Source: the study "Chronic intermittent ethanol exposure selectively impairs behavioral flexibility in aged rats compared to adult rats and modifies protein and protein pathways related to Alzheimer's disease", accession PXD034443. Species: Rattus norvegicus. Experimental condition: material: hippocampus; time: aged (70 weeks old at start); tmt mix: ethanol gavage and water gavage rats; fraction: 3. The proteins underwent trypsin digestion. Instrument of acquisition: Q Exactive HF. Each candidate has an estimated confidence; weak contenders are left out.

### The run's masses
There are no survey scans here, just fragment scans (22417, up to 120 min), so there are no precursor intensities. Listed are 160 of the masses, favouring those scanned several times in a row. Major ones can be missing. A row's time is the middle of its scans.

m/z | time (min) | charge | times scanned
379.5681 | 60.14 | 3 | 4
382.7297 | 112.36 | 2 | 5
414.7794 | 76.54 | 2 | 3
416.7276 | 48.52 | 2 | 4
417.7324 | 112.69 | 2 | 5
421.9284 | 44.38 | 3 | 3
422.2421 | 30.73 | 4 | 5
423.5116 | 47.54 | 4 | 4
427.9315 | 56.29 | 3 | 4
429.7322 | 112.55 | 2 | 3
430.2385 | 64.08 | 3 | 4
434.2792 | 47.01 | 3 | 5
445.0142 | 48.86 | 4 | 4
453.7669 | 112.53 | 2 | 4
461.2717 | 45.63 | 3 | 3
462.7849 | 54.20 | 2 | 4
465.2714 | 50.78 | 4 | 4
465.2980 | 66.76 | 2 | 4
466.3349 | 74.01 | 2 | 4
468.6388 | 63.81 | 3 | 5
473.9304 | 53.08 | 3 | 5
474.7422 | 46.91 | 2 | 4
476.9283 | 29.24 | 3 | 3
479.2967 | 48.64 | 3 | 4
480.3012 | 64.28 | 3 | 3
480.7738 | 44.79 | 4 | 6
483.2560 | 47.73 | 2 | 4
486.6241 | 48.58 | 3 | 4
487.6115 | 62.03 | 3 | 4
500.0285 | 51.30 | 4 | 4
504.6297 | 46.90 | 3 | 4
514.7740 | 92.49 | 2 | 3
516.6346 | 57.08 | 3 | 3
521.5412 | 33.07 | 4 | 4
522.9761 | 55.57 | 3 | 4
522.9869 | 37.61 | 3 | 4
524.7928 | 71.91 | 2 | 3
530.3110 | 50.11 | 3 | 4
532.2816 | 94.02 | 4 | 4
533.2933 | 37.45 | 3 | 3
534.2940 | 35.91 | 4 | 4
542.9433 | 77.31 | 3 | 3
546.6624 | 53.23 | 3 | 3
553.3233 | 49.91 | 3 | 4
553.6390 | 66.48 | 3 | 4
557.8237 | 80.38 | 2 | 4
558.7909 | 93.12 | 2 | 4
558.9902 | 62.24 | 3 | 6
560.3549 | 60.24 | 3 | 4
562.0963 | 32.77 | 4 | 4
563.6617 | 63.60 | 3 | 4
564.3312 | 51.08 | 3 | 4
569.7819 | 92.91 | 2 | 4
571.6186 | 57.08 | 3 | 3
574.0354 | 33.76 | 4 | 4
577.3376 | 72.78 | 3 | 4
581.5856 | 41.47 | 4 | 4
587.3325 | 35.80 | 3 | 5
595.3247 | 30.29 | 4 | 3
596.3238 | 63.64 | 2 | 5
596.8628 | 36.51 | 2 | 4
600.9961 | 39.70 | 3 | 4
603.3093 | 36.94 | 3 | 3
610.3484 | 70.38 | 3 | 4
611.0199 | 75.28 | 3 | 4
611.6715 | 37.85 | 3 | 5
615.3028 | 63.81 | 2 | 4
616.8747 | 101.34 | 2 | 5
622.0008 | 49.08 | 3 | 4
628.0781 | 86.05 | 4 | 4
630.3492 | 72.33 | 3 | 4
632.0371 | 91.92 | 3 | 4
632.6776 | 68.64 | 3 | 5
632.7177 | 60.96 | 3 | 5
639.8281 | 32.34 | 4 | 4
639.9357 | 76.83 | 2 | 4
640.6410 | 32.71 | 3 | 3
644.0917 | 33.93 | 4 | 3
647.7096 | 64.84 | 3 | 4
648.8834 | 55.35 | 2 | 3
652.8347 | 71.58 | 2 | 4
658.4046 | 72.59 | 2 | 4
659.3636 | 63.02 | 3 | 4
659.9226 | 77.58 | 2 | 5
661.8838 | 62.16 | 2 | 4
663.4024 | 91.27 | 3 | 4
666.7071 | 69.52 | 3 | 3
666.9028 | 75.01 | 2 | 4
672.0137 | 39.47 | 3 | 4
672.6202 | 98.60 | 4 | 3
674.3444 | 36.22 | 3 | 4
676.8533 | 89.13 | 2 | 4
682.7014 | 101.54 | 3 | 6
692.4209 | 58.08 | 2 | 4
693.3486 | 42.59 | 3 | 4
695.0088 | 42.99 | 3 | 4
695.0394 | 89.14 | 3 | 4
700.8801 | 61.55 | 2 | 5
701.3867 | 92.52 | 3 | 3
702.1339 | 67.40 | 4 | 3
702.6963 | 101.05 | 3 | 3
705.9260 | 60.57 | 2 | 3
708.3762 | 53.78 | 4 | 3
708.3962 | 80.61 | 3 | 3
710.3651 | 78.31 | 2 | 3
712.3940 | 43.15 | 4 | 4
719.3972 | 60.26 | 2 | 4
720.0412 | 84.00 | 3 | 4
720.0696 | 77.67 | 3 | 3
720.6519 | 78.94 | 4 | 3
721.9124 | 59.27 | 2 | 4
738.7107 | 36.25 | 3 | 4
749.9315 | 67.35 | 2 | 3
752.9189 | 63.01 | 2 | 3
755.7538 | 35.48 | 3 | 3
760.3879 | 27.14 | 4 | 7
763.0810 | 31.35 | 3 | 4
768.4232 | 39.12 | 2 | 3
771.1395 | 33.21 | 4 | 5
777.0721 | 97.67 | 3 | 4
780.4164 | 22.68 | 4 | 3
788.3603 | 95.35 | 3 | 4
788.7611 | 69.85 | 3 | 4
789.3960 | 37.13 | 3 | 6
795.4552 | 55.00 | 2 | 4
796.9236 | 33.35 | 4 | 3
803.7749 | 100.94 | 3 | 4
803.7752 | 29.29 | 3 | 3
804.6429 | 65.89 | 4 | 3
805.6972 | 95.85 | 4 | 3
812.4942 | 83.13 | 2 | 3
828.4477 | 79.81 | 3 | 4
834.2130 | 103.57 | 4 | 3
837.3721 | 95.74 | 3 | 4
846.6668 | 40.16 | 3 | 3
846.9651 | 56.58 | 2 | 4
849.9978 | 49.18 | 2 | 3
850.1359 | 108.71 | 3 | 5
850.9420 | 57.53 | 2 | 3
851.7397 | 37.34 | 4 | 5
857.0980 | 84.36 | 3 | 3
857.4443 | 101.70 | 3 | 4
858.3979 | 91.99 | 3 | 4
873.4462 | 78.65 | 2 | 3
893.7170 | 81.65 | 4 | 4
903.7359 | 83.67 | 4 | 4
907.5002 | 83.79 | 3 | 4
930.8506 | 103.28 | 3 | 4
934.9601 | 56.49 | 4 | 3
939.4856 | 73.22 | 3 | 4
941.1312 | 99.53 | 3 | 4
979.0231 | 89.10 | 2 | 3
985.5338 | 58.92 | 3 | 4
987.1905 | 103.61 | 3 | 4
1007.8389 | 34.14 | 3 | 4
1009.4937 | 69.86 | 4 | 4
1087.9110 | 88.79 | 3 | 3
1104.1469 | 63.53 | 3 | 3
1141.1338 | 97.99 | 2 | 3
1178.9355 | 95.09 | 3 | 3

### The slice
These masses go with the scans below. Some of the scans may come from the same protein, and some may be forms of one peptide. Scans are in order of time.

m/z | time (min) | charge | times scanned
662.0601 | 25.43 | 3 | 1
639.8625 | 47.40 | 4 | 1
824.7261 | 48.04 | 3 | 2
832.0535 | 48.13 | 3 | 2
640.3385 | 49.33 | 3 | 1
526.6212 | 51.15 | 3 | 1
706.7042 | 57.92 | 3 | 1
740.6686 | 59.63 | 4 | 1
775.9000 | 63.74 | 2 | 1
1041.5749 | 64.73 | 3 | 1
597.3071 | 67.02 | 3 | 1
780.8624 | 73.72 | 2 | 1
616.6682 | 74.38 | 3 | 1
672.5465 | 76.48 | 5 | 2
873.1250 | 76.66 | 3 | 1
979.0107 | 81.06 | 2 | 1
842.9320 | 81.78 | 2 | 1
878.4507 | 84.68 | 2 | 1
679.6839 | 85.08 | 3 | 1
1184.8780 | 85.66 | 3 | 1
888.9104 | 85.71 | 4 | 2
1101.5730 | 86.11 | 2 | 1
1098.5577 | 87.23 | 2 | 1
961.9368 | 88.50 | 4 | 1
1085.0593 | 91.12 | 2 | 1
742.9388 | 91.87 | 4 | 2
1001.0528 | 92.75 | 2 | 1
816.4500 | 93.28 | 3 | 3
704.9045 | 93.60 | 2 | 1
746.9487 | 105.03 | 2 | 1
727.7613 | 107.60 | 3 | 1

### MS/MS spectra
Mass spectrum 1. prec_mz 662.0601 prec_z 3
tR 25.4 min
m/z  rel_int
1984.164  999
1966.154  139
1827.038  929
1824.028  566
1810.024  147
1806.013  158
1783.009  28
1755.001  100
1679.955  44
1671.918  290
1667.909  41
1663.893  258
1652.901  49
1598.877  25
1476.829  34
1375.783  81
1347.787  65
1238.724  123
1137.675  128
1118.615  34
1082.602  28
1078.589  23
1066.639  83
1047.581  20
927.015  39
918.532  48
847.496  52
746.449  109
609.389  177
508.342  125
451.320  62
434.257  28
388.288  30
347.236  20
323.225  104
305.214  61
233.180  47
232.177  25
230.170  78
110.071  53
Match: [+304.2071]-EK[+304.2071]AEATHTGK[+304.2071], 99%
Source protein: Mast/stem cell growth factor receptor (Kit, Q63116)
Annotation: y1 (451.32) | y2 (508.34) | y3 (609.39) | y4 (746.45) | y5 (847.50) | y6 (918.53) | y7 (1047.58) | y8 (1118.62) | b1 (434.26) | b4 (1066.64) | b5 (1137.68) | b6 (1238.72) | b7 (1375.78) | b8 (1476.83) | a7 (1347.79) | parent (1984.16) | imm. H (110.07) | whole tag (305.21)

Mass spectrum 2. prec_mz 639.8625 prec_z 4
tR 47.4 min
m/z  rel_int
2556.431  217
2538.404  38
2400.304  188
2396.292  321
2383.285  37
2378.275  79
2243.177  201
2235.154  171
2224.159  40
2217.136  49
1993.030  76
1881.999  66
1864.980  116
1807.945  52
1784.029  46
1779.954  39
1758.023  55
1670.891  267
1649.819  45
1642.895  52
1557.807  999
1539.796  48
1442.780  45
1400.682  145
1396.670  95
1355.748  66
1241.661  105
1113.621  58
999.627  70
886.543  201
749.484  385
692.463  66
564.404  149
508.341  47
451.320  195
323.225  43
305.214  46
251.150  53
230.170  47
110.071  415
Match: [+304.2071]-SK[+304.2071]C[+57.0215]EELSDLHGQLK[+304.2071], 99%
Source protein: Ribosome-binding protein 1 (Rrbp1, F1M853)
Annotation: y1 (451.32) | y2 (564.40) | y3 (692.46) | y4 (749.48) | y5 (886.54) | y6 (999.63) | b4 (1113.62) | b6 (1355.75) | b7 (1442.78) | b8 (1557.81) | b9 (1670.89) | b10 (1807.95) | b11 (1864.98) | b12 (1993.03) | b8-H2O (1539.80) | a9 (1642.90) | a10 (1779.95) | parent (2556.43) | internal LH (251.15) | imm. H (110.07) | whole tag (305.21)

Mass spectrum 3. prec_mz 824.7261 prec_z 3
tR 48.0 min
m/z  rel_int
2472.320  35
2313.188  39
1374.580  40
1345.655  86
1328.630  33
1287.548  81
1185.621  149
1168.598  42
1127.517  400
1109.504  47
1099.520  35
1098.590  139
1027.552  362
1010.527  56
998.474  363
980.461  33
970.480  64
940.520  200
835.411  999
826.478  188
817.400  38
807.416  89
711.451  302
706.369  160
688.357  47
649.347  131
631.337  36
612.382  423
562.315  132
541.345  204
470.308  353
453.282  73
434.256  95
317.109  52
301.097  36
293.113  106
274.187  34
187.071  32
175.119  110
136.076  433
Match: [+304.2071]-EQSGEYEC[+57.0215]SASNDVAAPVVR, 99%
Source protein: Neurotrimin (Ntm, Q62718)
Annotation: y1 (175.12) | y2 (274.19) | y4 (470.31) | y5 (541.35) | y6 (612.38) | y7 (711.45) | y8 (826.48) | y9 (940.52) | y10 (1027.55) | y11 (1098.59) | y12 (1185.62) | y13 (1345.66) | b1 (434.26) | b2 (562.32) | b3 (649.35) | b4 (706.37) | b5 (835.41) | b6 (998.47) | b7 (1127.52) | b8 (1287.55) | b9 (1374.58) | y4-NH3 (453.28) | y10-NH3 (1010.53) | y12-NH3 (1168.60) | y13-NH3 (1328.63) | b3-H2O (631.34) | b4-H2O (688.36) | b5-H2O (817.40) | b6-H2O (980.46) | b7-H2O (1109.50) | a5 (807.42) | a6 (970.48) | a7 (1099.52) | internal GE (187.07) | internal EY (293.11) | internal SND (317.11) | imm. Y (136.08)

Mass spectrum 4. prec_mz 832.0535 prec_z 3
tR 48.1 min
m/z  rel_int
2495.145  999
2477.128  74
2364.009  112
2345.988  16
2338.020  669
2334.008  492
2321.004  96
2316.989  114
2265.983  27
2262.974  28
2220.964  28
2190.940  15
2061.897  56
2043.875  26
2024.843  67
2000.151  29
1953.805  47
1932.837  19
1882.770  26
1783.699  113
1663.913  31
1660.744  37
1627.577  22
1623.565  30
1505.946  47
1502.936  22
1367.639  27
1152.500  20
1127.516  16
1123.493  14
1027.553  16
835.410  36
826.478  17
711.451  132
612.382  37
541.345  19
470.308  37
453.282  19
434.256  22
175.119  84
Match: no reliable match

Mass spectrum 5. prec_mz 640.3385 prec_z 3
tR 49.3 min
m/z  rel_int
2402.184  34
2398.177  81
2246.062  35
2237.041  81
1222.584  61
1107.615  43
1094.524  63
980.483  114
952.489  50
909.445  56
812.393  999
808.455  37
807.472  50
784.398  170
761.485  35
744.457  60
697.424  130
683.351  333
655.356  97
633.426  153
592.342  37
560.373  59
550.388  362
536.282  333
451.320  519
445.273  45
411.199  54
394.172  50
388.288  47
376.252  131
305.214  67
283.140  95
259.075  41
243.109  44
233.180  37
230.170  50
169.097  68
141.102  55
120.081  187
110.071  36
Match: [+304.2071]-AC[+57.0215]FEPANQM[+15.9949]VK[+304.2071], 99%
Source protein: Tubulin alpha-1A chain (Tuba1a, P68370) (or a close relative)
Annotation: y1 (451.32) | y2 (550.39) | y3 (697.42) | y7 (1107.62) | b1 (376.25) | b2 (536.28) | b3 (683.35) | b4 (812.39) | b5 (909.45) | b6 (980.48) | b7 (1094.52) | b8 (1222.58) | y3-CH4SO (633.43) | y4-CH4SO (761.49) | y4-H2O (807.47) | y4-NH3 (808.46) | a3 (655.36) | a4 (784.40) | a6 (952.49) | internal PA-CO (141.10) | internal PA (169.10) | internal NQ (243.11) | internal PAN (283.14) | internal PANQ (411.20) | imm. F (120.08) | whole tag (305.21)

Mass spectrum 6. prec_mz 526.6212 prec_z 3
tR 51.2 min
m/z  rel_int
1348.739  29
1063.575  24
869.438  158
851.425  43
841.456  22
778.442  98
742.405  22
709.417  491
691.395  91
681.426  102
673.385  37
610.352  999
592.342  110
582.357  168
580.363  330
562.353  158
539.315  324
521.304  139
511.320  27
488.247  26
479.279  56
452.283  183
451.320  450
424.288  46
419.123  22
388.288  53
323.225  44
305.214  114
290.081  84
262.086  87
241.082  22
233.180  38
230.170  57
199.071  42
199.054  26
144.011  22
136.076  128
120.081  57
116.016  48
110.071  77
Match: [+304.2071]-FSAVC[+57.0215]EEK[+304.2071], 99%
Source protein: WASH complex subunit 3 (Washc3, D3ZKX1)
Annotation: y1 (451.32) | y2 (580.36) | b1 (452.28) | b2 (539.32) | b3 (610.35) | b4 (709.42) | y2-H2O (562.35) | y3-H2O (691.40) | y4-H2O (851.43) | b2-H2O (521.30) | b3-H2O (592.34) | a1 (424.29) | a2 (511.32) | a3 (582.36) | a4 (681.43) | internal C[+57.0215]E-CO (262.09) | internal C[+57.0215]E (290.08) | internal C[+57.0215]EE (419.12) | imm. F (120.08) | whole tag (305.21)

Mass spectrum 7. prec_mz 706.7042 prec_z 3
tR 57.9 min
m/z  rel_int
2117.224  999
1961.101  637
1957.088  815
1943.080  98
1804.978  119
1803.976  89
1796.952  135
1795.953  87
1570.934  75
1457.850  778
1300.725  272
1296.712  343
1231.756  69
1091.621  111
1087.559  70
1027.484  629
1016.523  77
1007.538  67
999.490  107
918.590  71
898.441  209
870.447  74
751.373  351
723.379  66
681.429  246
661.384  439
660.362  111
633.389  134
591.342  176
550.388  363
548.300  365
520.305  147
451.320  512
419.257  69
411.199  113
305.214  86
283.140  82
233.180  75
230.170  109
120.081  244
Match: [+304.2071]-TNAC[+57.0215]FEPANQMVK[+304.2071], 99%
Source protein: Tubulin alpha-1A chain (Tuba1a, P68370) (or a close relative)
Annotation: y1 (451.32) | y2 (550.39) | y3 (681.43) | y7 (1091.62) | b2 (520.31) | b3 (591.34) | b4 (751.37) | b5 (898.44) | b6 (1027.48) | a4 (723.38) | a5 (870.45) | a6 (999.49) | internal PAN (283.14) | internal PANQ (411.20) | imm. F (120.08) | whole tag (305.21)

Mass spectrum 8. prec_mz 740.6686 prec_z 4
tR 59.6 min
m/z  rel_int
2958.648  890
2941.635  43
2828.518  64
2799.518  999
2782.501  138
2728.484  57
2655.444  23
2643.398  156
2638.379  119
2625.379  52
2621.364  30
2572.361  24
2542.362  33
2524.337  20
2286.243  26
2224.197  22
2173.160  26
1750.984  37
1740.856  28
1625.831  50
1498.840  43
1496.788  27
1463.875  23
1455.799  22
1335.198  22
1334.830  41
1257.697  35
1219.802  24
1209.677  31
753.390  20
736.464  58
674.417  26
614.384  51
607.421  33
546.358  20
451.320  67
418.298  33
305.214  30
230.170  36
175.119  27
Match: [+304.2071]-LQQLK[+304.2071]DETGELSSADEK[+304.2071]R, 99%
Source protein: Regulator of nonsense transcripts 1 (Upf1, A0A0U1RS25)
Annotation: y1 (175.12) | y2 (607.42) | y3 (736.46) | y8 (1209.68) | y11 (1496.79) | y12 (1625.83) | y13 (1740.86) | y14 (2173.16) | y15 (2286.24) | y17 (2542.36) | b1 (418.30) | b2 (546.36) | b3 (674.42) | b5 (1219.80) | b6 (1334.83) | b7 (1463.88) | b10 (1750.98) | b15 (2224.20) | y17-H2O (2524.34) | whole tag (305.21)

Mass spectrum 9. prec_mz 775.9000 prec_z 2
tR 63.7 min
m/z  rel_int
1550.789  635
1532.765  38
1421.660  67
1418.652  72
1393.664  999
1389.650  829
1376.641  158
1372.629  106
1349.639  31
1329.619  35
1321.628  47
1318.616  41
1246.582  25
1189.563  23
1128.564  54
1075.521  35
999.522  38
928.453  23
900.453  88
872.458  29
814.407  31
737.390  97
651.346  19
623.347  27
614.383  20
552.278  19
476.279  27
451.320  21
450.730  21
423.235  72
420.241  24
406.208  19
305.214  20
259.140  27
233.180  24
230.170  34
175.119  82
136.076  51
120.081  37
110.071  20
Match: [+304.2071]-GNFNYVEFTR, 99%
Source protein: Myosin regulatory light polypeptide 9 (Myl9, Q64122)
Annotation: y1 (175.12) | y3 (423.24) | y4 (552.28) | y5 (651.35) | y6 (814.41) | y7 (928.45) | y8 (1075.52) | y9 (1189.56) | b2 (476.28) | b3 (623.35) | b4 (737.39) | b5 (900.45) | b6 (999.52) | b7 (1128.56) | y2-NH3 (259.14) | y3-NH3 (406.21) | a5 (872.46) | parent (1550.79) | imm. F (120.08) | imm. Y (136.08) | whole tag (305.21)

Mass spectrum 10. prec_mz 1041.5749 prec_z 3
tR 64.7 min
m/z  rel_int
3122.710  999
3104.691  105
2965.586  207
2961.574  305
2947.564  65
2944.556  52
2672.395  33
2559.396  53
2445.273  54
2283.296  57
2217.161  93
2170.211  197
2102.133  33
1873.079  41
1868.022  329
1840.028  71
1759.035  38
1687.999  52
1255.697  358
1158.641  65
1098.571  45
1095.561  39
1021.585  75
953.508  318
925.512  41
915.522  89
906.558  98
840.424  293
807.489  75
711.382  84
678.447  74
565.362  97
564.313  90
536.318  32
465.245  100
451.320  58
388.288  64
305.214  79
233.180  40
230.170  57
Match: [+304.2071]-C[+57.0215]VFELPAENAK[+304.2071]PHDVEINK[+304.2071], 99%
Source protein: Vesicle-associated membrane protein-associated protein B (Vapb, Q9Z269)
Annotation: y1 (451.32) | y2 (565.36) | y3 (678.45) | y4 (807.49) | y5 (906.56) | y6 (1021.59) | y7 (1158.64) | y8 (1255.70) | y9 (1688.00) | y10 (1759.04) | y11 (1873.08) | y14 (2170.21) | y15 (2283.30) | y17 (2559.40) | b1 (465.25) | b2 (564.31) | b3 (711.38) | b4 (840.42) | b5 (953.51) | b11 (1868.02) | b13 (2102.13) | b14 (2217.16) | b16 (2445.27) | b18 (2672.40) | b11-H2O²⁺ (925.51) | a2 (536.32) | a11 (1840.03) | parent (3122.71) | internal PAENAK[+304.2071] (915.52) | whole tag (305.21)

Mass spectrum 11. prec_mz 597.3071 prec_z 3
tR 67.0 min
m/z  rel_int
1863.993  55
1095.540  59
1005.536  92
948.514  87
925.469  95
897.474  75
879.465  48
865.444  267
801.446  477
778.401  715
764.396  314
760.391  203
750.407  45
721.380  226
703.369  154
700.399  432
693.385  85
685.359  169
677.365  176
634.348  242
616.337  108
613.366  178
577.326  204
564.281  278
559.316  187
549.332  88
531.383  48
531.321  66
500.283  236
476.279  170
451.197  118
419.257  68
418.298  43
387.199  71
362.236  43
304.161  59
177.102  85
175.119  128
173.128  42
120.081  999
Match: [+304.2071]-GGGTGSGFTSLLM[+15.9949]ER, 99%
Source protein: Tubulin alpha-1A chain (Tuba1a, P68370) (or a close relative)
Annotation: y1 (175.12) | y2 (304.16) | y3 (451.20) | y4 (564.28) | y5 (677.37) | y6 (764.40) | y7 (865.44) | b1 (362.24) | b2 (419.26) | b3 (476.28) | b4 (577.33) | b5 (634.35) | b6 (721.38) | b7 (778.40) | b8 (925.47) | y3-CH4SO (387.20) | y4-CH4SO (500.28) | y5-CH4SO (613.37) | y6-CH4SO (700.40) | y7-CH4SO (801.45) | y8-CH4SO (948.51) | y9-CH4SO (1005.54) | b4-H2O (559.32) | b5-H2O (616.34) | b6-H2O (703.37) | b7-H2O (760.39) | b10-H2O (1095.54) | a4 (549.33) | a6 (693.39) | a7 (750.41) | a8 (897.47) | imm. F (120.08)

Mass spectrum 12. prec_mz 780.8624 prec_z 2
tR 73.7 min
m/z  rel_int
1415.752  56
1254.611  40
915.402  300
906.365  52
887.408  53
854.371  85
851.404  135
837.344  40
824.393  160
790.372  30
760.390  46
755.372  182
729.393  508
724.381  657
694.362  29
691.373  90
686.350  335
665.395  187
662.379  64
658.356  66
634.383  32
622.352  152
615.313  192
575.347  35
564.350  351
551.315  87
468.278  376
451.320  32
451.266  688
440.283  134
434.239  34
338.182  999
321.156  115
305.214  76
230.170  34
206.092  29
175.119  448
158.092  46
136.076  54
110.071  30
Match: [+304.2071]-YM[+15.9949]AC[+47.9847]C[+57.0215]LLYR, 90%
Source protein: Tubulin alpha-1A chain (Tuba1a, P68370) (or a close relative)
Annotation: y1 (175.12) | y2 (338.18) | y3 (451.27) | y4 (564.35) | y5 (724.38) | b1 (468.28) | b2 (615.31) | b3 (686.35) | b4 (837.34) | y1-NH3 (158.09) | y2-NH3 (321.16) | y3-NH3 (434.24) | b2-CH4SO (551.32) | b3-CH4SO (622.35) | a1 (440.28) | a3 (658.36) | imm. Y (136.08) | whole tag (305.21)

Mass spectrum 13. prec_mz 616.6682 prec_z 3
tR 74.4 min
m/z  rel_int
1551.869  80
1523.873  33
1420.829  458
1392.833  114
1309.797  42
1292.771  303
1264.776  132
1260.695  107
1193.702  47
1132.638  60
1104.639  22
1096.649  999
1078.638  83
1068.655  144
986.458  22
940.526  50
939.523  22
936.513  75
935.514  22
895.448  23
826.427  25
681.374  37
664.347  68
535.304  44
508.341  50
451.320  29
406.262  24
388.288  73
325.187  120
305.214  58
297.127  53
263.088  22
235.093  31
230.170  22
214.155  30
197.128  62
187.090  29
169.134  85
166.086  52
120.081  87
Match: [+304.2071]-TEEK[+304.2071]PVQMMF, 99%
Source protein: Serpin B6 (Serpinb6a, A0ABK0LM84)
Annotation: y1 (166.09) | y2 (297.13) | b1 (406.26) | b2 (535.30) | b3 (664.35) | b4 (1096.65) | b5 (1193.70) | b6 (1292.77) | b7 (1420.83) | b8 (1551.87) | b4-H2O (1078.64) | a4 (1068.66) | a6 (1264.78) | a7 (1392.83) | a8 (1523.87) | internal PV-CO (169.13) | internal PV (197.13) | internal MM-CO (235.09) | internal MM (263.09) | internal PVQ (325.19) | imm. F (120.08) | whole tag (305.21)

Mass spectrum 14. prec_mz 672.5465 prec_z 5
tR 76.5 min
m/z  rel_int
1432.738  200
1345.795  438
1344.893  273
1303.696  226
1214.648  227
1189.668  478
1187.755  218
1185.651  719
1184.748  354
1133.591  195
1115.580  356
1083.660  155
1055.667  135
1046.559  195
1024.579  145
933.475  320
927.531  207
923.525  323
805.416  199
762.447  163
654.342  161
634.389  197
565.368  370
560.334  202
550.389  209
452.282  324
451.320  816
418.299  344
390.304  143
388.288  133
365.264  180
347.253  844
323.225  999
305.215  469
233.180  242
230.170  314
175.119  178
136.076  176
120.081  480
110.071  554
Match: [+304.2071]-AYHEQLSVAEITNAC[+57.0215]FEPANQMVK[+304.2071], 90%
Source protein: Tubulin alpha-1A chain (Tuba1a, P68370) (or a close relative)
Annotation: y1 (451.32) | y2 (550.39) | y5 (923.53) | b4 (805.42) | b5 (933.48) | b6 (1046.56) | b7 (1133.59) | b9 (1303.70) | b10 (1432.74) | b7-H2O (1115.58) | b8-H2O (1214.65) | imm. H (110.07) | imm. F (120.08) | imm. Y (136.08) | whole tag (305.22)

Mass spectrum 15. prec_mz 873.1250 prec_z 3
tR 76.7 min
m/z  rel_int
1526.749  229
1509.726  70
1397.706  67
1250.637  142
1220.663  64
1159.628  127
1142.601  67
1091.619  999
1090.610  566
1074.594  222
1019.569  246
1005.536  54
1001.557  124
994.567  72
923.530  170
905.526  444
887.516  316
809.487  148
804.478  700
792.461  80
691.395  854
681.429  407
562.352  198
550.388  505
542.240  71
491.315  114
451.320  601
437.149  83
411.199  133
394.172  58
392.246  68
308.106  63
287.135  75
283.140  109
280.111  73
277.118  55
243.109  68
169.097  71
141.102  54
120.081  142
Compared with scan 7, the neutral mass is about 499.26 Da heavier. Recurring here: that scan's y1, y2, y3 and y7. Shifted by that mass: scan 7's b2 to 1019.57 (b7 here), b3 to 1090.61 (b8 here), b4 to 1250.64 (b9 here), b5 to 1397.71 (b10 here), b6 to 1526.75 (b11 here).
Match: [+304.2071]-SVAEITNAC[+57.0215]FEPANQMVK[+304.2071], 99%
Source protein: Tubulin alpha-1A chain (Tuba1a, P68370) (or a close relative)
Annotation: y1 (451.32) | y2 (550.39) | y3 (681.43) | y4 (809.49) | y5 (923.53) | y6 (994.57) | y7 (1091.62) | y8 (1220.66) | b1 (392.25) | b2 (491.32) | b3 (562.35) | b4 (691.40) | b5 (804.48) | b6 (905.53) | b7 (1019.57) | b8 (1090.61) | b9 (1250.64) | b10 (1397.71) | b11 (1526.75) | y4-NH3 (792.46) | y7-NH3 (1074.59) | b6-H2O (887.52) | b7-H2O (1001.56) | b11-NH3 (1509.73) | internal PA-CO (141.10) | internal PA (169.10) | internal NQ (243.11) | internal FE (277.12) | internal C[+57.0215]F-CO (280.11) | internal PAN (283.14) | internal TNA (287.14) | internal C[+57.0215]F (308.11) | internal PANQ (411.20) | internal C[+57.0215]FE (437.15) | internal PANQM (542.24) | imm. F (120.08)

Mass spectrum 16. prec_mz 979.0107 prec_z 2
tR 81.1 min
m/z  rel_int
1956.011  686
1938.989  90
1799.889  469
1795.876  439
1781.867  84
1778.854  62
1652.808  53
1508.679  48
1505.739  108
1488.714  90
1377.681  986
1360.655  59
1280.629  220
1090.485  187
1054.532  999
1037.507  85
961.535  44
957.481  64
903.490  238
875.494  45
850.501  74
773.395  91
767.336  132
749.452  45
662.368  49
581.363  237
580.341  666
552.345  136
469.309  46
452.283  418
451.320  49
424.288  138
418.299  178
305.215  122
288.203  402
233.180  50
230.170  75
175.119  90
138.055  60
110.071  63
Match: [+304.2071]-FQPPEPPSPWSDIR, 99%
Source protein: Neuroligin-1 (Nlgn1, Q62765)
Annotation: y1 (175.12) | y2 (288.20) | y6 (773.40) | y8 (957.48) | y9 (1054.53) | y11 (1280.63) | y12 (1377.68) | y13 (1505.74) | b1 (452.28) | b2 (580.34) | b5 (903.49) | y9-NH3 (1037.51) | y12-NH3 (1360.66) | y13-NH3 (1488.71) | a1 (424.29) | a2 (552.35) | a5 (875.49) | whole tag (305.22)

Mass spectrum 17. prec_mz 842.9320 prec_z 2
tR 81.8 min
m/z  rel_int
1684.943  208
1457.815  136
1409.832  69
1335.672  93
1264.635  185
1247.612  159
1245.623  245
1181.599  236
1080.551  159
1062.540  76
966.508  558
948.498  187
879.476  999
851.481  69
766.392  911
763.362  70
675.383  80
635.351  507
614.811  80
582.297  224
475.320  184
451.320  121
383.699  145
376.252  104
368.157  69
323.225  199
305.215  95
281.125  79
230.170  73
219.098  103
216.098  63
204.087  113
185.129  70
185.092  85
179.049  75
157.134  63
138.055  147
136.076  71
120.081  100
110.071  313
Match: [+304.2071]-AVC[+57.0215]MLSNTTAIAE, 99%
Source protein: Tubulin alpha-1A chain (Tuba1a, P68370) (or a close relative)
Annotation: y2 (219.10) | b1 (376.25) | b2 (475.32) | b3 (635.35) | b4 (766.39) | b5 (879.48) | b6 (966.51) | b7 (1080.55) | b8 (1181.60) | b6-H2O (948.50) | b7-H2O (1062.54) | b9-H2O (1264.64) | b10-H2O (1335.67) | a5 (851.48) | internal AI-CO (157.13) | internal AI (185.13) | internal NT (216.10) | whole tag (305.22)

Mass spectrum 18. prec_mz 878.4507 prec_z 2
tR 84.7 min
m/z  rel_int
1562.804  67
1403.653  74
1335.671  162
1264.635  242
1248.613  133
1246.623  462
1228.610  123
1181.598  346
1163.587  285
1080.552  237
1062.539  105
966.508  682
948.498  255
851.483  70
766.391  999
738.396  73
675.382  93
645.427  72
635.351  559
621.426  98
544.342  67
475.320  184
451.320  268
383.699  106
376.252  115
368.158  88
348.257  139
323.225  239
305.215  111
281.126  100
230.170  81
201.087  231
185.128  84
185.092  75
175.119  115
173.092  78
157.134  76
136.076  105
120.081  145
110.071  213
Against scan 17, the neutral mass is about 71.04 Da heavier. The peaks in common include that scan's b1, b2, b3, b4, b6, b7 and b8.
Match: [+304.2071]-AVC[+57.0215]MLSNTTAIAEA, 99%
Source protein: Tubulin alpha-1A chain (Tuba1a, P68370) (or a close relative)
Annotation: b1 (376.25) | b2 (475.32) | b3 (635.35) | b4 (766.39) | b6 (966.51) | b7 (1080.55) | b8 (1181.60) | y2-H2O (201.09) | b6-H2O (948.50) | b7-H2O (1062.54) | b8-H2O (1163.59) | b9-H2O (1264.64) | b10-H2O (1335.67) | a1 (348.26) | a4 (738.40) | internal AI-CO (157.13) | internal TA (173.09) | internal AI (185.13) | whole tag (305.22)

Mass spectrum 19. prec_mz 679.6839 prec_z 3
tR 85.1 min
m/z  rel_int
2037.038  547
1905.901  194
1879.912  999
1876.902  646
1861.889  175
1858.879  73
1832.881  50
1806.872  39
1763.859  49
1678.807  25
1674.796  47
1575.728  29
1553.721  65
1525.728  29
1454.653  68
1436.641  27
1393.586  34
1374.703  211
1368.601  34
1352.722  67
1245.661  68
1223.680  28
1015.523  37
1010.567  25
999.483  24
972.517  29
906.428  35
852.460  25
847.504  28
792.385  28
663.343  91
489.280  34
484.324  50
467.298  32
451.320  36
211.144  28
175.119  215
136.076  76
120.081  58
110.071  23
Match: none found

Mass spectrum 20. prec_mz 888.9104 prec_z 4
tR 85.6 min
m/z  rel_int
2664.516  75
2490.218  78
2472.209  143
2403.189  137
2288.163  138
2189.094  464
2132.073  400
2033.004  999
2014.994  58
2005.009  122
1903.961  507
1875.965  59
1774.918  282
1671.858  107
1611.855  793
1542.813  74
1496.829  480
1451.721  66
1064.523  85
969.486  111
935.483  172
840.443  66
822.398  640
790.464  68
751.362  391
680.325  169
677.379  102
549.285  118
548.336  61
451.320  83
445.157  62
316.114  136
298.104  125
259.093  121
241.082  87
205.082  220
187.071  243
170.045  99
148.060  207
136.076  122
Match: [+304.2071]-EDMAALEK[+304.2071]DYEEVGVDSVEGEGEEEGE, 99%
Source protein: Tubulin alpha-1A chain (Tuba1a, P68370) (or a close relative)
Annotation: y1 (148.06) | y2 (205.08) | b2 (549.29) | b3 (680.33) | b4 (751.36) | b5 (822.40) | b6 (935.48) | b7 (1064.52) | b8 (1496.83) | b9 (1611.86) | b10 (1774.92) | b11 (1903.96) | b12 (2033.00) | b13 (2132.07) | b14 (2189.09) | b15 (2288.16) | b16 (2403.19) | b17 (2490.22) | y2-H2O (187.07) | y3-H2O (316.11) | y4-H2O (445.16) | b12-H2O (2014.99) | b17-H2O (2472.21) | a11 (1875.97) | a12 (2005.01) | internal EE-H2O (241.08) | internal EE (259.09) | internal K[+304.2071]D (548.34) | internal EK[+304.2071]D (677.38) | internal LEK[+304.2071]D (790.46) | internal EK[+304.2071]DY (840.44) | imm. Y (136.08)

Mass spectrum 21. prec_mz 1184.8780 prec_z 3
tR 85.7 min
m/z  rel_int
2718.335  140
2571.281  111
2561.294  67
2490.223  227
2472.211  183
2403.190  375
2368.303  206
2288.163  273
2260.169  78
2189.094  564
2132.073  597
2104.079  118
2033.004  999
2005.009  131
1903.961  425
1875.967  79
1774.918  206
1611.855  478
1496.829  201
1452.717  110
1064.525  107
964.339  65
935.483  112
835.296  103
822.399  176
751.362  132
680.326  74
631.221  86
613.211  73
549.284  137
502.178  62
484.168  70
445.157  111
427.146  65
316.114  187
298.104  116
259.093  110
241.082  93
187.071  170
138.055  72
The same neutral mass as scan 20, in a different charge state and at about the same time. Shared peaks include that scan's b10, b11, b12, b13, b14, b15, b16 and b17.
Match: [+304.2071]-EDMAALEK[+304.2071]DYEEVGVDSVEGEGEEEGE, 99%
Source protein: Tubulin alpha-1A chain (Tuba1a, P68370) (or a close relative)
Annotation: y8 (835.30) | y9 (964.34) | b2 (549.28) | b3 (680.33) | b4 (751.36) | b5 (822.40) | b6 (935.48) | b7 (1064.53) | b8 (1496.83) | b9 (1611.86) | b10 (1774.92) | b11 (1903.96) | b12 (2033.00) | b13 (2132.07) | b14 (2189.09) | b15 (2288.16) | b16 (2403.19) | b17 (2490.22) | b19 (2718.34) | y2-H2O (187.07) | y3-H2O (316.11) | y4-H2O (445.16) | y6-H2O (631.22) | b17-H2O (2472.21) | b18-H2O (2571.28) | a11 (1875.97) | a12 (2005.01) | a13 (2104.08) | a15 (2260.17) | internal EE-H2O (241.08) | internal EE (259.09)

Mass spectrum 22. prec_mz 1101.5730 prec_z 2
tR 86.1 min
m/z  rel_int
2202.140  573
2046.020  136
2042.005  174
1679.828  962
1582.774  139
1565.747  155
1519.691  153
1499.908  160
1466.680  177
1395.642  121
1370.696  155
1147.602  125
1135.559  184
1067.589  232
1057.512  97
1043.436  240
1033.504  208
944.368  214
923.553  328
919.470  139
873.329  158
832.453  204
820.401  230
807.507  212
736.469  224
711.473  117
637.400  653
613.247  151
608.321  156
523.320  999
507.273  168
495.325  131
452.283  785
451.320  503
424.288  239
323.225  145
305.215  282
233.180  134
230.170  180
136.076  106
Match: [+304.2071]-FAPPDTSDMEAVWK[+304.2071], 99%
Source protein: Vesicle-associated membrane protein-associated protein B (Vapb, Q9Z269)
Annotation: y1 (451.32) | y2 (637.40) | y3 (736.47) | y4 (807.51) | y6 (1067.59) | y9 (1370.70) | y11 (1582.77) | y12 (1679.83) | b1 (452.28) | b2 (523.32) | b5 (832.45) | b8 (1135.56) | b10 (1395.64) | b11 (1466.68) | b12 (1565.75) | a1 (424.29) | a2 (495.33) | parent (2202.14) | internal PPDTSD (613.25) | whole tag (305.22)

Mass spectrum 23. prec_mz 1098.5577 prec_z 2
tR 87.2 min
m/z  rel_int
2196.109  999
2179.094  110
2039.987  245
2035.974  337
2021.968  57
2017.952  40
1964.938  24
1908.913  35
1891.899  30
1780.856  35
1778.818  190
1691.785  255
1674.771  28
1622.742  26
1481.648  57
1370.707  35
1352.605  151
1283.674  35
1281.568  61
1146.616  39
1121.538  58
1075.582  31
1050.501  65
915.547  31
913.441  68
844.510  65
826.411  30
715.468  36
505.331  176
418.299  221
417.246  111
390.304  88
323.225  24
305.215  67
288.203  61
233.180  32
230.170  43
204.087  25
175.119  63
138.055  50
Match: [+304.2071]-LSPLEAC[+57.0215]AHSFFDELR, 99%
Source protein: Glycogen synthase kinase-3 alpha (Gsk3a, P18265)
Annotation: y1 (175.12) | y2 (288.20) | y3 (417.25) | y6 (826.41) | y7 (913.44) | y8 (1050.50) | y9 (1121.54) | y10 (1281.57) | y11 (1352.61) | y12 (1481.65) | y14 (1691.79) | y15 (1778.82) | b1 (418.30) | b2 (505.33) | b4 (715.47) | b5 (844.51) | b6 (915.55) | b7 (1075.58) | b8 (1146.62) | b9 (1283.67) | b10 (1370.71) | b14 (1908.91) | y14-NH3 (1674.77) | a1 (390.30) | parent (2196.11) | whole tag (305.22)

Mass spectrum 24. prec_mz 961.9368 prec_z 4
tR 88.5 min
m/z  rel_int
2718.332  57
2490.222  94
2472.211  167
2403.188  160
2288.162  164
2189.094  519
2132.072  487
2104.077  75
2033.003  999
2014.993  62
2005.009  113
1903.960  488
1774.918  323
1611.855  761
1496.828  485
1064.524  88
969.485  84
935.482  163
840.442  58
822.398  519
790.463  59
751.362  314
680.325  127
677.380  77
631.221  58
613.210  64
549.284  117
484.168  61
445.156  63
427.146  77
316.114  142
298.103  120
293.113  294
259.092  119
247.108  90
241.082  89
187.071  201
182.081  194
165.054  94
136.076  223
Compared with scan 20, this peptide measures about 292.11 Da heavier. Recurring here: that scan's b10, b11, b12, b13, b14, b15, b16 and b17.
Match: [+304.2071]-EDMAALEK[+304.2071]DYEEVGVDSVEGEGEEEGEEY, 99%
Source protein: Tubulin alpha-1A chain (Tuba1a, P68370) (or a close relative)
Annotation: y1 (182.08) | b2 (549.28) | b3 (680.33) | b4 (751.36) | b5 (822.40) | b6 (935.48) | b7 (1064.52) | b8 (1496.83) | b9 (1611.86) | b10 (1774.92) | b11 (1903.96) | b12 (2033.00) | b13 (2132.07) | b14 (2189.09) | b15 (2288.16) | b16 (2403.19) | b17 (2490.22) | b19 (2718.33) | y2-H2O (293.11) | b12-H2O (2014.99) | b17-H2O (2472.21) | a12 (2005.01) | a13 (2104.08) | internal EG (187.07) | internal EE-H2O (241.08) | internal EE (259.09) | internal EGE-H2O (298.10) | internal EGE (316.11) | internal EGEE (445.16) | internal EK[+304.2071]D (677.38) | internal LEK[+304.2071]D (790.46) | internal EK[+304.2071]DY (840.44) | imm. Y (136.08)

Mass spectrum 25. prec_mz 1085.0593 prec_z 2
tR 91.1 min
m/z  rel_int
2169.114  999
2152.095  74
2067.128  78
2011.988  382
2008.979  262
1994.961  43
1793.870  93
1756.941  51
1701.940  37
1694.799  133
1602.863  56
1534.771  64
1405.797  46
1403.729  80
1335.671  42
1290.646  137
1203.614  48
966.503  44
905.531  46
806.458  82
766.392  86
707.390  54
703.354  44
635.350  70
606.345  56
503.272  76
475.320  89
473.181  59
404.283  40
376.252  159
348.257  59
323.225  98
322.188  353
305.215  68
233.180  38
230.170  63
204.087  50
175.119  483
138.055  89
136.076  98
Relative to scan 18, this peptide measures about 413.22 Da heavier. Shared peaks include that scan's b1, b2, b3, b4 and b6.
Match: [+304.2071]-AVC[+57.0215]MLSNTTAIAEAWAR, 99%
Source protein: Tubulin alpha-1A chain (Tuba1a, P68370) (or a close relative)
Annotation: y1 (175.12) | y4 (503.27) | y6 (703.35) | y11 (1203.61) | y12 (1290.65) | y13 (1403.73) | y14 (1534.77) | y15 (1694.80) | y16 (1793.87) | b1 (376.25) | b2 (475.32) | b3 (635.35) | b4 (766.39) | b6 (966.50) | b10-H2O (1335.67) | a1 (348.26) | parent (2169.11) | whole tag (305.22)

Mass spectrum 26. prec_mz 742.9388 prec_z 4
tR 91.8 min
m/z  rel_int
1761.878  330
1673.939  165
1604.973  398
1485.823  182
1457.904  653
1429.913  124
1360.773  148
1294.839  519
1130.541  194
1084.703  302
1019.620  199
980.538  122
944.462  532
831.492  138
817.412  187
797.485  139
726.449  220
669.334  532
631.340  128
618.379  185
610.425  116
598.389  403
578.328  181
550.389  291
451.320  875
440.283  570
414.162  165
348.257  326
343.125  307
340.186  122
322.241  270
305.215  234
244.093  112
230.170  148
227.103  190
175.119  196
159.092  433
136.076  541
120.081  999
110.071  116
Match: [+304.2071]-K[+304.2071]FSLPLYFVSAADGTNVVK[+304.2071], 90%
Source protein: RAB, member of RAS oncogene family like 2 (Rabl2, A0A0G2QC52)
Annotation: y1 (451.32) | y2 (550.39) | b4 (1084.70) | b6 (1294.84) | b7 (1457.90) | b8 (1604.97) | a7 (1429.91) | internal ADG (244.09) | imm. F (120.08) | imm. Y (136.08) | whole tag (305.22)

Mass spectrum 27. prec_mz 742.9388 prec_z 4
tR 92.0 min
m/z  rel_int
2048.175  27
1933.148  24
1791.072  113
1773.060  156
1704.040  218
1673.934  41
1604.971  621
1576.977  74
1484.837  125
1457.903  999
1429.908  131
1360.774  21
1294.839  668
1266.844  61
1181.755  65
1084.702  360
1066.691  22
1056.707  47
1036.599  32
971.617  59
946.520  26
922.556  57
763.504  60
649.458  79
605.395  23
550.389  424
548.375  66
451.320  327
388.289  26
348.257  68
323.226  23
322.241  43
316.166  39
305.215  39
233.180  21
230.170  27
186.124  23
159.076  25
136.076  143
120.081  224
The same precursor as scan 26 and at about the same time. Recurring here: scan 26's b4, b6, b7, b8, y1 and y2.
Match: [+304.2071]-K[+304.2071]FSLPLYFVSAADGTNVVK[+304.2071], 99%
Source protein: RAB, member of RAS oncogene family like 2 (Rabl2, A0A0G2QC52)
Annotation: y1 (451.32) | y2 (550.39) | y3 (649.46) | y4 (763.50) | y7 (1036.60) | b3 (971.62) | b4 (1084.70) | b5 (1181.76) | b6 (1294.84) | b7 (1457.90) | b8 (1604.97) | b9 (1704.04) | b10 (1791.07) | b12 (1933.15) | b13 (2048.18) | b4-H2O (1066.69) | b10-H2O (1773.06) | b11-H2O²⁺ (922.56) | a4 (1056.71) | a6 (1266.84) | a7 (1429.91) | a8 (1576.98) | internal SA (159.08) | imm. F (120.08) | imm. Y (136.08) | whole tag (305.22)

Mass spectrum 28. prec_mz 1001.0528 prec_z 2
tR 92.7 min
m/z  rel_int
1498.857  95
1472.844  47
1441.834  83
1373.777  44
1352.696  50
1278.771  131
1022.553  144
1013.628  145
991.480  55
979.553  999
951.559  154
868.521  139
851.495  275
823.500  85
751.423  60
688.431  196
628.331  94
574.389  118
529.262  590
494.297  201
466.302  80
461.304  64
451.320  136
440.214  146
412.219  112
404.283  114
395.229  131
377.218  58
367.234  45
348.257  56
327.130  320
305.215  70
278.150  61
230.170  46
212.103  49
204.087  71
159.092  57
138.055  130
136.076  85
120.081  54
Match: [+304.2071]-VGINYQPPTVVPGGDLA, 99%
Source protein: Tubulin alpha-1A chain (Tuba1a, P68370) (or a close relative)
Annotation: y6 (529.26) | y7 (628.33) | y11 (1022.55) | b1 (404.28) | b2 (461.30) | b3 (574.39) | b4 (688.43) | b5 (851.50) | b6 (979.55) | b10 (1373.78) | b11 (1472.84) | a5 (823.50) | a6 (951.56) | internal PGG (212.10) | internal PGGD (327.13) | internal PPTV (395.23) | internal PGGDL (440.21) | internal PPTVV (494.30) | imm. Y (136.08) | whole tag (305.22)

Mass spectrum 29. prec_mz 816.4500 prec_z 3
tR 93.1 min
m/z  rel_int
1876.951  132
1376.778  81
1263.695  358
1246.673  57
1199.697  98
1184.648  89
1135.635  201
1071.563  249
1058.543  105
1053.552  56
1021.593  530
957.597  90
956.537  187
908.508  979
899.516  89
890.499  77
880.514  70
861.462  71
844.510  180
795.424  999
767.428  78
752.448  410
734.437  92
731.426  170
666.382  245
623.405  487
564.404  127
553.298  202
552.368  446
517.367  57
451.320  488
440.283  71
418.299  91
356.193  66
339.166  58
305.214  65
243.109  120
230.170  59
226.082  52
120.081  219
Match: [+304.2071]-TM[+15.9949]LELLNQLDGFEATK[+304.2071], 99%
Source protein: 26S proteasome regulatory subunit 8 (Psmc5, P62198)
Annotation: y1 (451.32) | y2 (552.37) | y3 (623.41) | y4 (752.45) | y5 (899.52) | y6 (956.54) | y7 (1071.56) | y8 (1184.65) | b2 (553.30) | b3 (666.38) | b4 (795.42) | b5 (908.51) | b6 (1021.59) | b7 (1135.64) | b8 (1263.70) | b9 (1376.78) | y4-H2O (734.44) | y7-H2O (1053.55) | b4-CH4SO (731.43) | b5-CH4SO (844.51) | b5-H2O (890.50) | b6-CH4SO (957.60) | b8-CH4SO (1199.70) | b8-NH3 (1246.67) | a4 (767.43) | a5 (880.51) | internal NQ (243.11) | internal LNQ (356.19) | imm. F (120.08) | whole tag (305.21)

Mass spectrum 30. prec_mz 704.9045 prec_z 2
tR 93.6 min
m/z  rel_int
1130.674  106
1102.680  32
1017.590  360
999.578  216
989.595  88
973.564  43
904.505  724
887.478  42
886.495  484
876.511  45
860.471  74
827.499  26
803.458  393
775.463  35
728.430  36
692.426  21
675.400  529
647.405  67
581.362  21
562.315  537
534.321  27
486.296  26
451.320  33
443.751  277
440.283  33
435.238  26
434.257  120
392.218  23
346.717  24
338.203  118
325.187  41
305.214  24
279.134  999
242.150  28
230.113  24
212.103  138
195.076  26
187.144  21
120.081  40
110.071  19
Match: [+304.2071]-EQLQTLIPY, 99%
Source protein: Atlastin-3 (Atl3, Q0ZHH6)
Annotation: y2 (279.13) | y3 (392.22) | b1 (434.26) | b2 (562.32) | b3 (675.40) | b4 (803.46) | b5 (904.51) | b6 (1017.59) | b7 (1130.67) | b5-H2O (886.50) | b5-NH3 (887.48) | b6-H2O (999.58) | a2 (534.32) | a3 (647.41) | a4 (775.46) | a5 (876.51) | a6 (989.60) | a7 (1102.68) | internal QT-H2O (212.10) | internal QT (230.11) | internal QL (242.15) | whole tag (305.21)

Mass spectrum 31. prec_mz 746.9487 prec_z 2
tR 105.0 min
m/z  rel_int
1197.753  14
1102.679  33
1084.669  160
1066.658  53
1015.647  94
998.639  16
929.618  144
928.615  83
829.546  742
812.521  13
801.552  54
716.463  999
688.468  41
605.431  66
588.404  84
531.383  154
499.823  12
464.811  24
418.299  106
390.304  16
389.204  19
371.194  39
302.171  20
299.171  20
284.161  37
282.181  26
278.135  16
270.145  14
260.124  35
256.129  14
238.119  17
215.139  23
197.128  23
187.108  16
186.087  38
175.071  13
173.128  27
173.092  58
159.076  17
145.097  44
Match: [+304.2071]-LIGQIVSSITAS, 99%
Source protein: Tubulin alpha-1A chain (Tuba1a, P68370) (or a close relative)
Annotation: y3 (278.14) | b1 (418.30) | b2 (531.38) | b3 (588.40) | b4 (716.46) | b5 (829.55) | b6 (928.62) | b7 (1015.65) | b8 (1102.68) | y2-H2O (159.08) | y3-H2O (260.12) | b5-NH3 (812.52) | b8-H2O (1084.67) | b9-H2O (1197.75) | a1 (390.30) | a4 (688.47) | a5 (801.55) | internal TA-CO (145.10) | internal TA (173.09) | internal SS (175.07) | internal GQ (186.09) | internal VS (187.11) | internal IT-H2O (197.13) | internal IT (215.14) | internal SIT-H2O (284.16) | internal IGQ (299.17) | internal SIT (302.17) | internal SSIT (389.20)

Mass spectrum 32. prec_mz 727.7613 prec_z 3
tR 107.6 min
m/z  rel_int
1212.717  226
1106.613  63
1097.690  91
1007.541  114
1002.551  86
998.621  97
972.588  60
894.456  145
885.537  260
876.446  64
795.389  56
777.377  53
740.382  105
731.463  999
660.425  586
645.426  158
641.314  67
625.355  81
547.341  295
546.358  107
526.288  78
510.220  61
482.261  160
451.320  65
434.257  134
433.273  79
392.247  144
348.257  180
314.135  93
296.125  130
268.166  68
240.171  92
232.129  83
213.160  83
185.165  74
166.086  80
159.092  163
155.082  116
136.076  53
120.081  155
Match: [+304.2071]-ELLAPGIVDPDTVLVLVN, 99%
Source protein: Serpin B6 (Serpinb6a, A0ABK0LM84)
Annotation: y2 (232.13) | b1 (434.26) | b2 (547.34) | b3 (660.43) | b4 (731.46) | b6 (885.54) | b7 (998.62) | b8 (1097.69) | b9 (1212.72) | internal PG (155.08) | internal IV-CO (185.17) | internal IV (213.16) | internal PGI (268.17) | internal PDT-H2O (296.13) | internal PDT (314.14) | internal PGIVD (482.26) | internal PDTVL (526.29) | internal PDTVLV (625.36)

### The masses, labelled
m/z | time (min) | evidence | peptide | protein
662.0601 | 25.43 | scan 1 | [+304.2071]-EK[+304.2071]AEATHTGK[+304.2071] | Kit
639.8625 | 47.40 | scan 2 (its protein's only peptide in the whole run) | [+304.2071]-SK[+304.2071]C[+57.0215]EELSDLHGQLK[+304.2071] | Rrbp1 (rests on one peptide)
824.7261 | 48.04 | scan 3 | [+304.2071]-EQSGEYEC[+57.0215]SASNDVAAPVVR | Ntm
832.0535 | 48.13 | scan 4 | unassigned | -
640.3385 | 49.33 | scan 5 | [+304.2071]-AC[+57.0215]FEPANQM[+15.9949]VK[+304.2071] | Tuba1a (or a close relative)
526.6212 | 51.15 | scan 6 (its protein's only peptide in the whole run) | [+304.2071]-FSAVC[+57.0215]EEK[+304.2071] | Washc3 (rests on one peptide)
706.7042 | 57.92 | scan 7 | [+304.2071]-TNAC[+57.0215]FEPANQMVK[+304.2071] | Tuba1a (or a close relative)
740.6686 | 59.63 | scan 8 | [+304.2071]-LQQLK[+304.2071]DETGELSSADEK[+304.2071]R | Upf1
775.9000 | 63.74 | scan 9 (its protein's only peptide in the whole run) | [+304.2071]-GNFNYVEFTR | Myl9 (rests on one peptide)
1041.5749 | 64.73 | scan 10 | [+304.2071]-C[+57.0215]VFELPAENAK[+304.2071]PHDVEINK[+304.2071] | Vapb
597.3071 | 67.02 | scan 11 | [+304.2071]-GGGTGSGFTSLLM[+15.9949]ER | Tuba1a (or a close relative)
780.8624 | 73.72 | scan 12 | [+304.2071]-YM[+15.9949]AC[+47.9847]C[+57.0215]LLYR | Tuba1a (or a close relative)
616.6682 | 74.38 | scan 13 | [+304.2071]-TEEK[+304.2071]PVQMMF | Serpinb6a
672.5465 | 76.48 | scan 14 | [+304.2071]-AYHEQLSVAEITNAC[+57.0215]FEPANQMVK[+304.2071] | Tuba1a (or a close relative)
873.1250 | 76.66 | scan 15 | [+304.2071]-SVAEITNAC[+57.0215]FEPANQMVK[+304.2071] | Tuba1a (or a close relative)
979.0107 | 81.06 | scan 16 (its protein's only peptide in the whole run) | [+304.2071]-FQPPEPPSPWSDIR | Nlgn1 (rests on one peptide)
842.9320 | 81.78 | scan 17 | [+304.2071]-AVC[+57.0215]MLSNTTAIAE | Tuba1a (or a close relative)
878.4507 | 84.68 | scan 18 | [+304.2071]-AVC[+57.0215]MLSNTTAIAEA | Tuba1a (or a close relative)
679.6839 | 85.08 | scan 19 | unassigned | -
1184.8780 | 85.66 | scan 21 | [+304.2071]-EDMAALEK[+304.2071]DYEEVGVDSVEGEGEEEGE | Tuba1a (or a close relative)
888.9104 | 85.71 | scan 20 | [+304.2071]-EDMAALEK[+304.2071]DYEEVGVDSVEGEGEEEGE | Tuba1a (or a close relative)
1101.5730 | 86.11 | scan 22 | [+304.2071]-FAPPDTSDMEAVWK[+304.2071] | Vapb
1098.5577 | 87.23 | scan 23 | [+304.2071]-LSPLEAC[+57.0215]AHSFFDELR | Gsk3a
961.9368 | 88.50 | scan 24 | [+304.2071]-EDMAALEK[+304.2071]DYEEVGVDSVEGEGEEEGEEY | Tuba1a (or a close relative)
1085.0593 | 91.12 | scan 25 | [+304.2071]-AVC[+57.0215]MLSNTTAIAEAWAR | Tuba1a (or a close relative)
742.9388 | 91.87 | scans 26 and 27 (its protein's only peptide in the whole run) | [+304.2071]-K[+304.2071]FSLPLYFVSAADGTNVVK[+304.2071] | Rabl2 (rests on one peptide)
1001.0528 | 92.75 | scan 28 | [+304.2071]-VGINYQPPTVVPGGDLA | Tuba1a (or a close relative)
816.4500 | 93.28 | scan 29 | [+304.2071]-TM[+15.9949]LELLNQLDGFEATK[+304.2071] | Psmc5
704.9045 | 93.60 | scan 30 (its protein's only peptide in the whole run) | [+304.2071]-EQLQTLIPY | Atl3 (rests on one peptide)
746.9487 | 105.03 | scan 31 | [+304.2071]-LIGQIVSSITAS | Tuba1a (or a close relative)
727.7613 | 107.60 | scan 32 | [+304.2071]-ELLAPGIVDPDTVLVLVN | Serpinb6a

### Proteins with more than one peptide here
- Scans 5, 7, 11, 12, 14, 15, 17, 18, 20, 21, 24, 25, 28 and 31: 13 peptides of Tubulin alpha-1A chain (Tuba1a, P68370). These scans cover residues 142-156, 230-241, 281-304, 312-320, 353-369, 374-390 and 423-451 of its 451 residues. Each could also come from a close relative.
- Scans 10 and 22: 2 peptides of Vesicle-associated membrane protein-associated protein B (Vapb, Q9Z269). These scans cover residues 94-107 and 121-139 of its 243 residues.
- Scans 13 and 32: 2 peptides of Serpin B6 (Serpinb6a, A0ABK0LM84). These scans cover residues 214-231 and 258-267 of its 443 residues.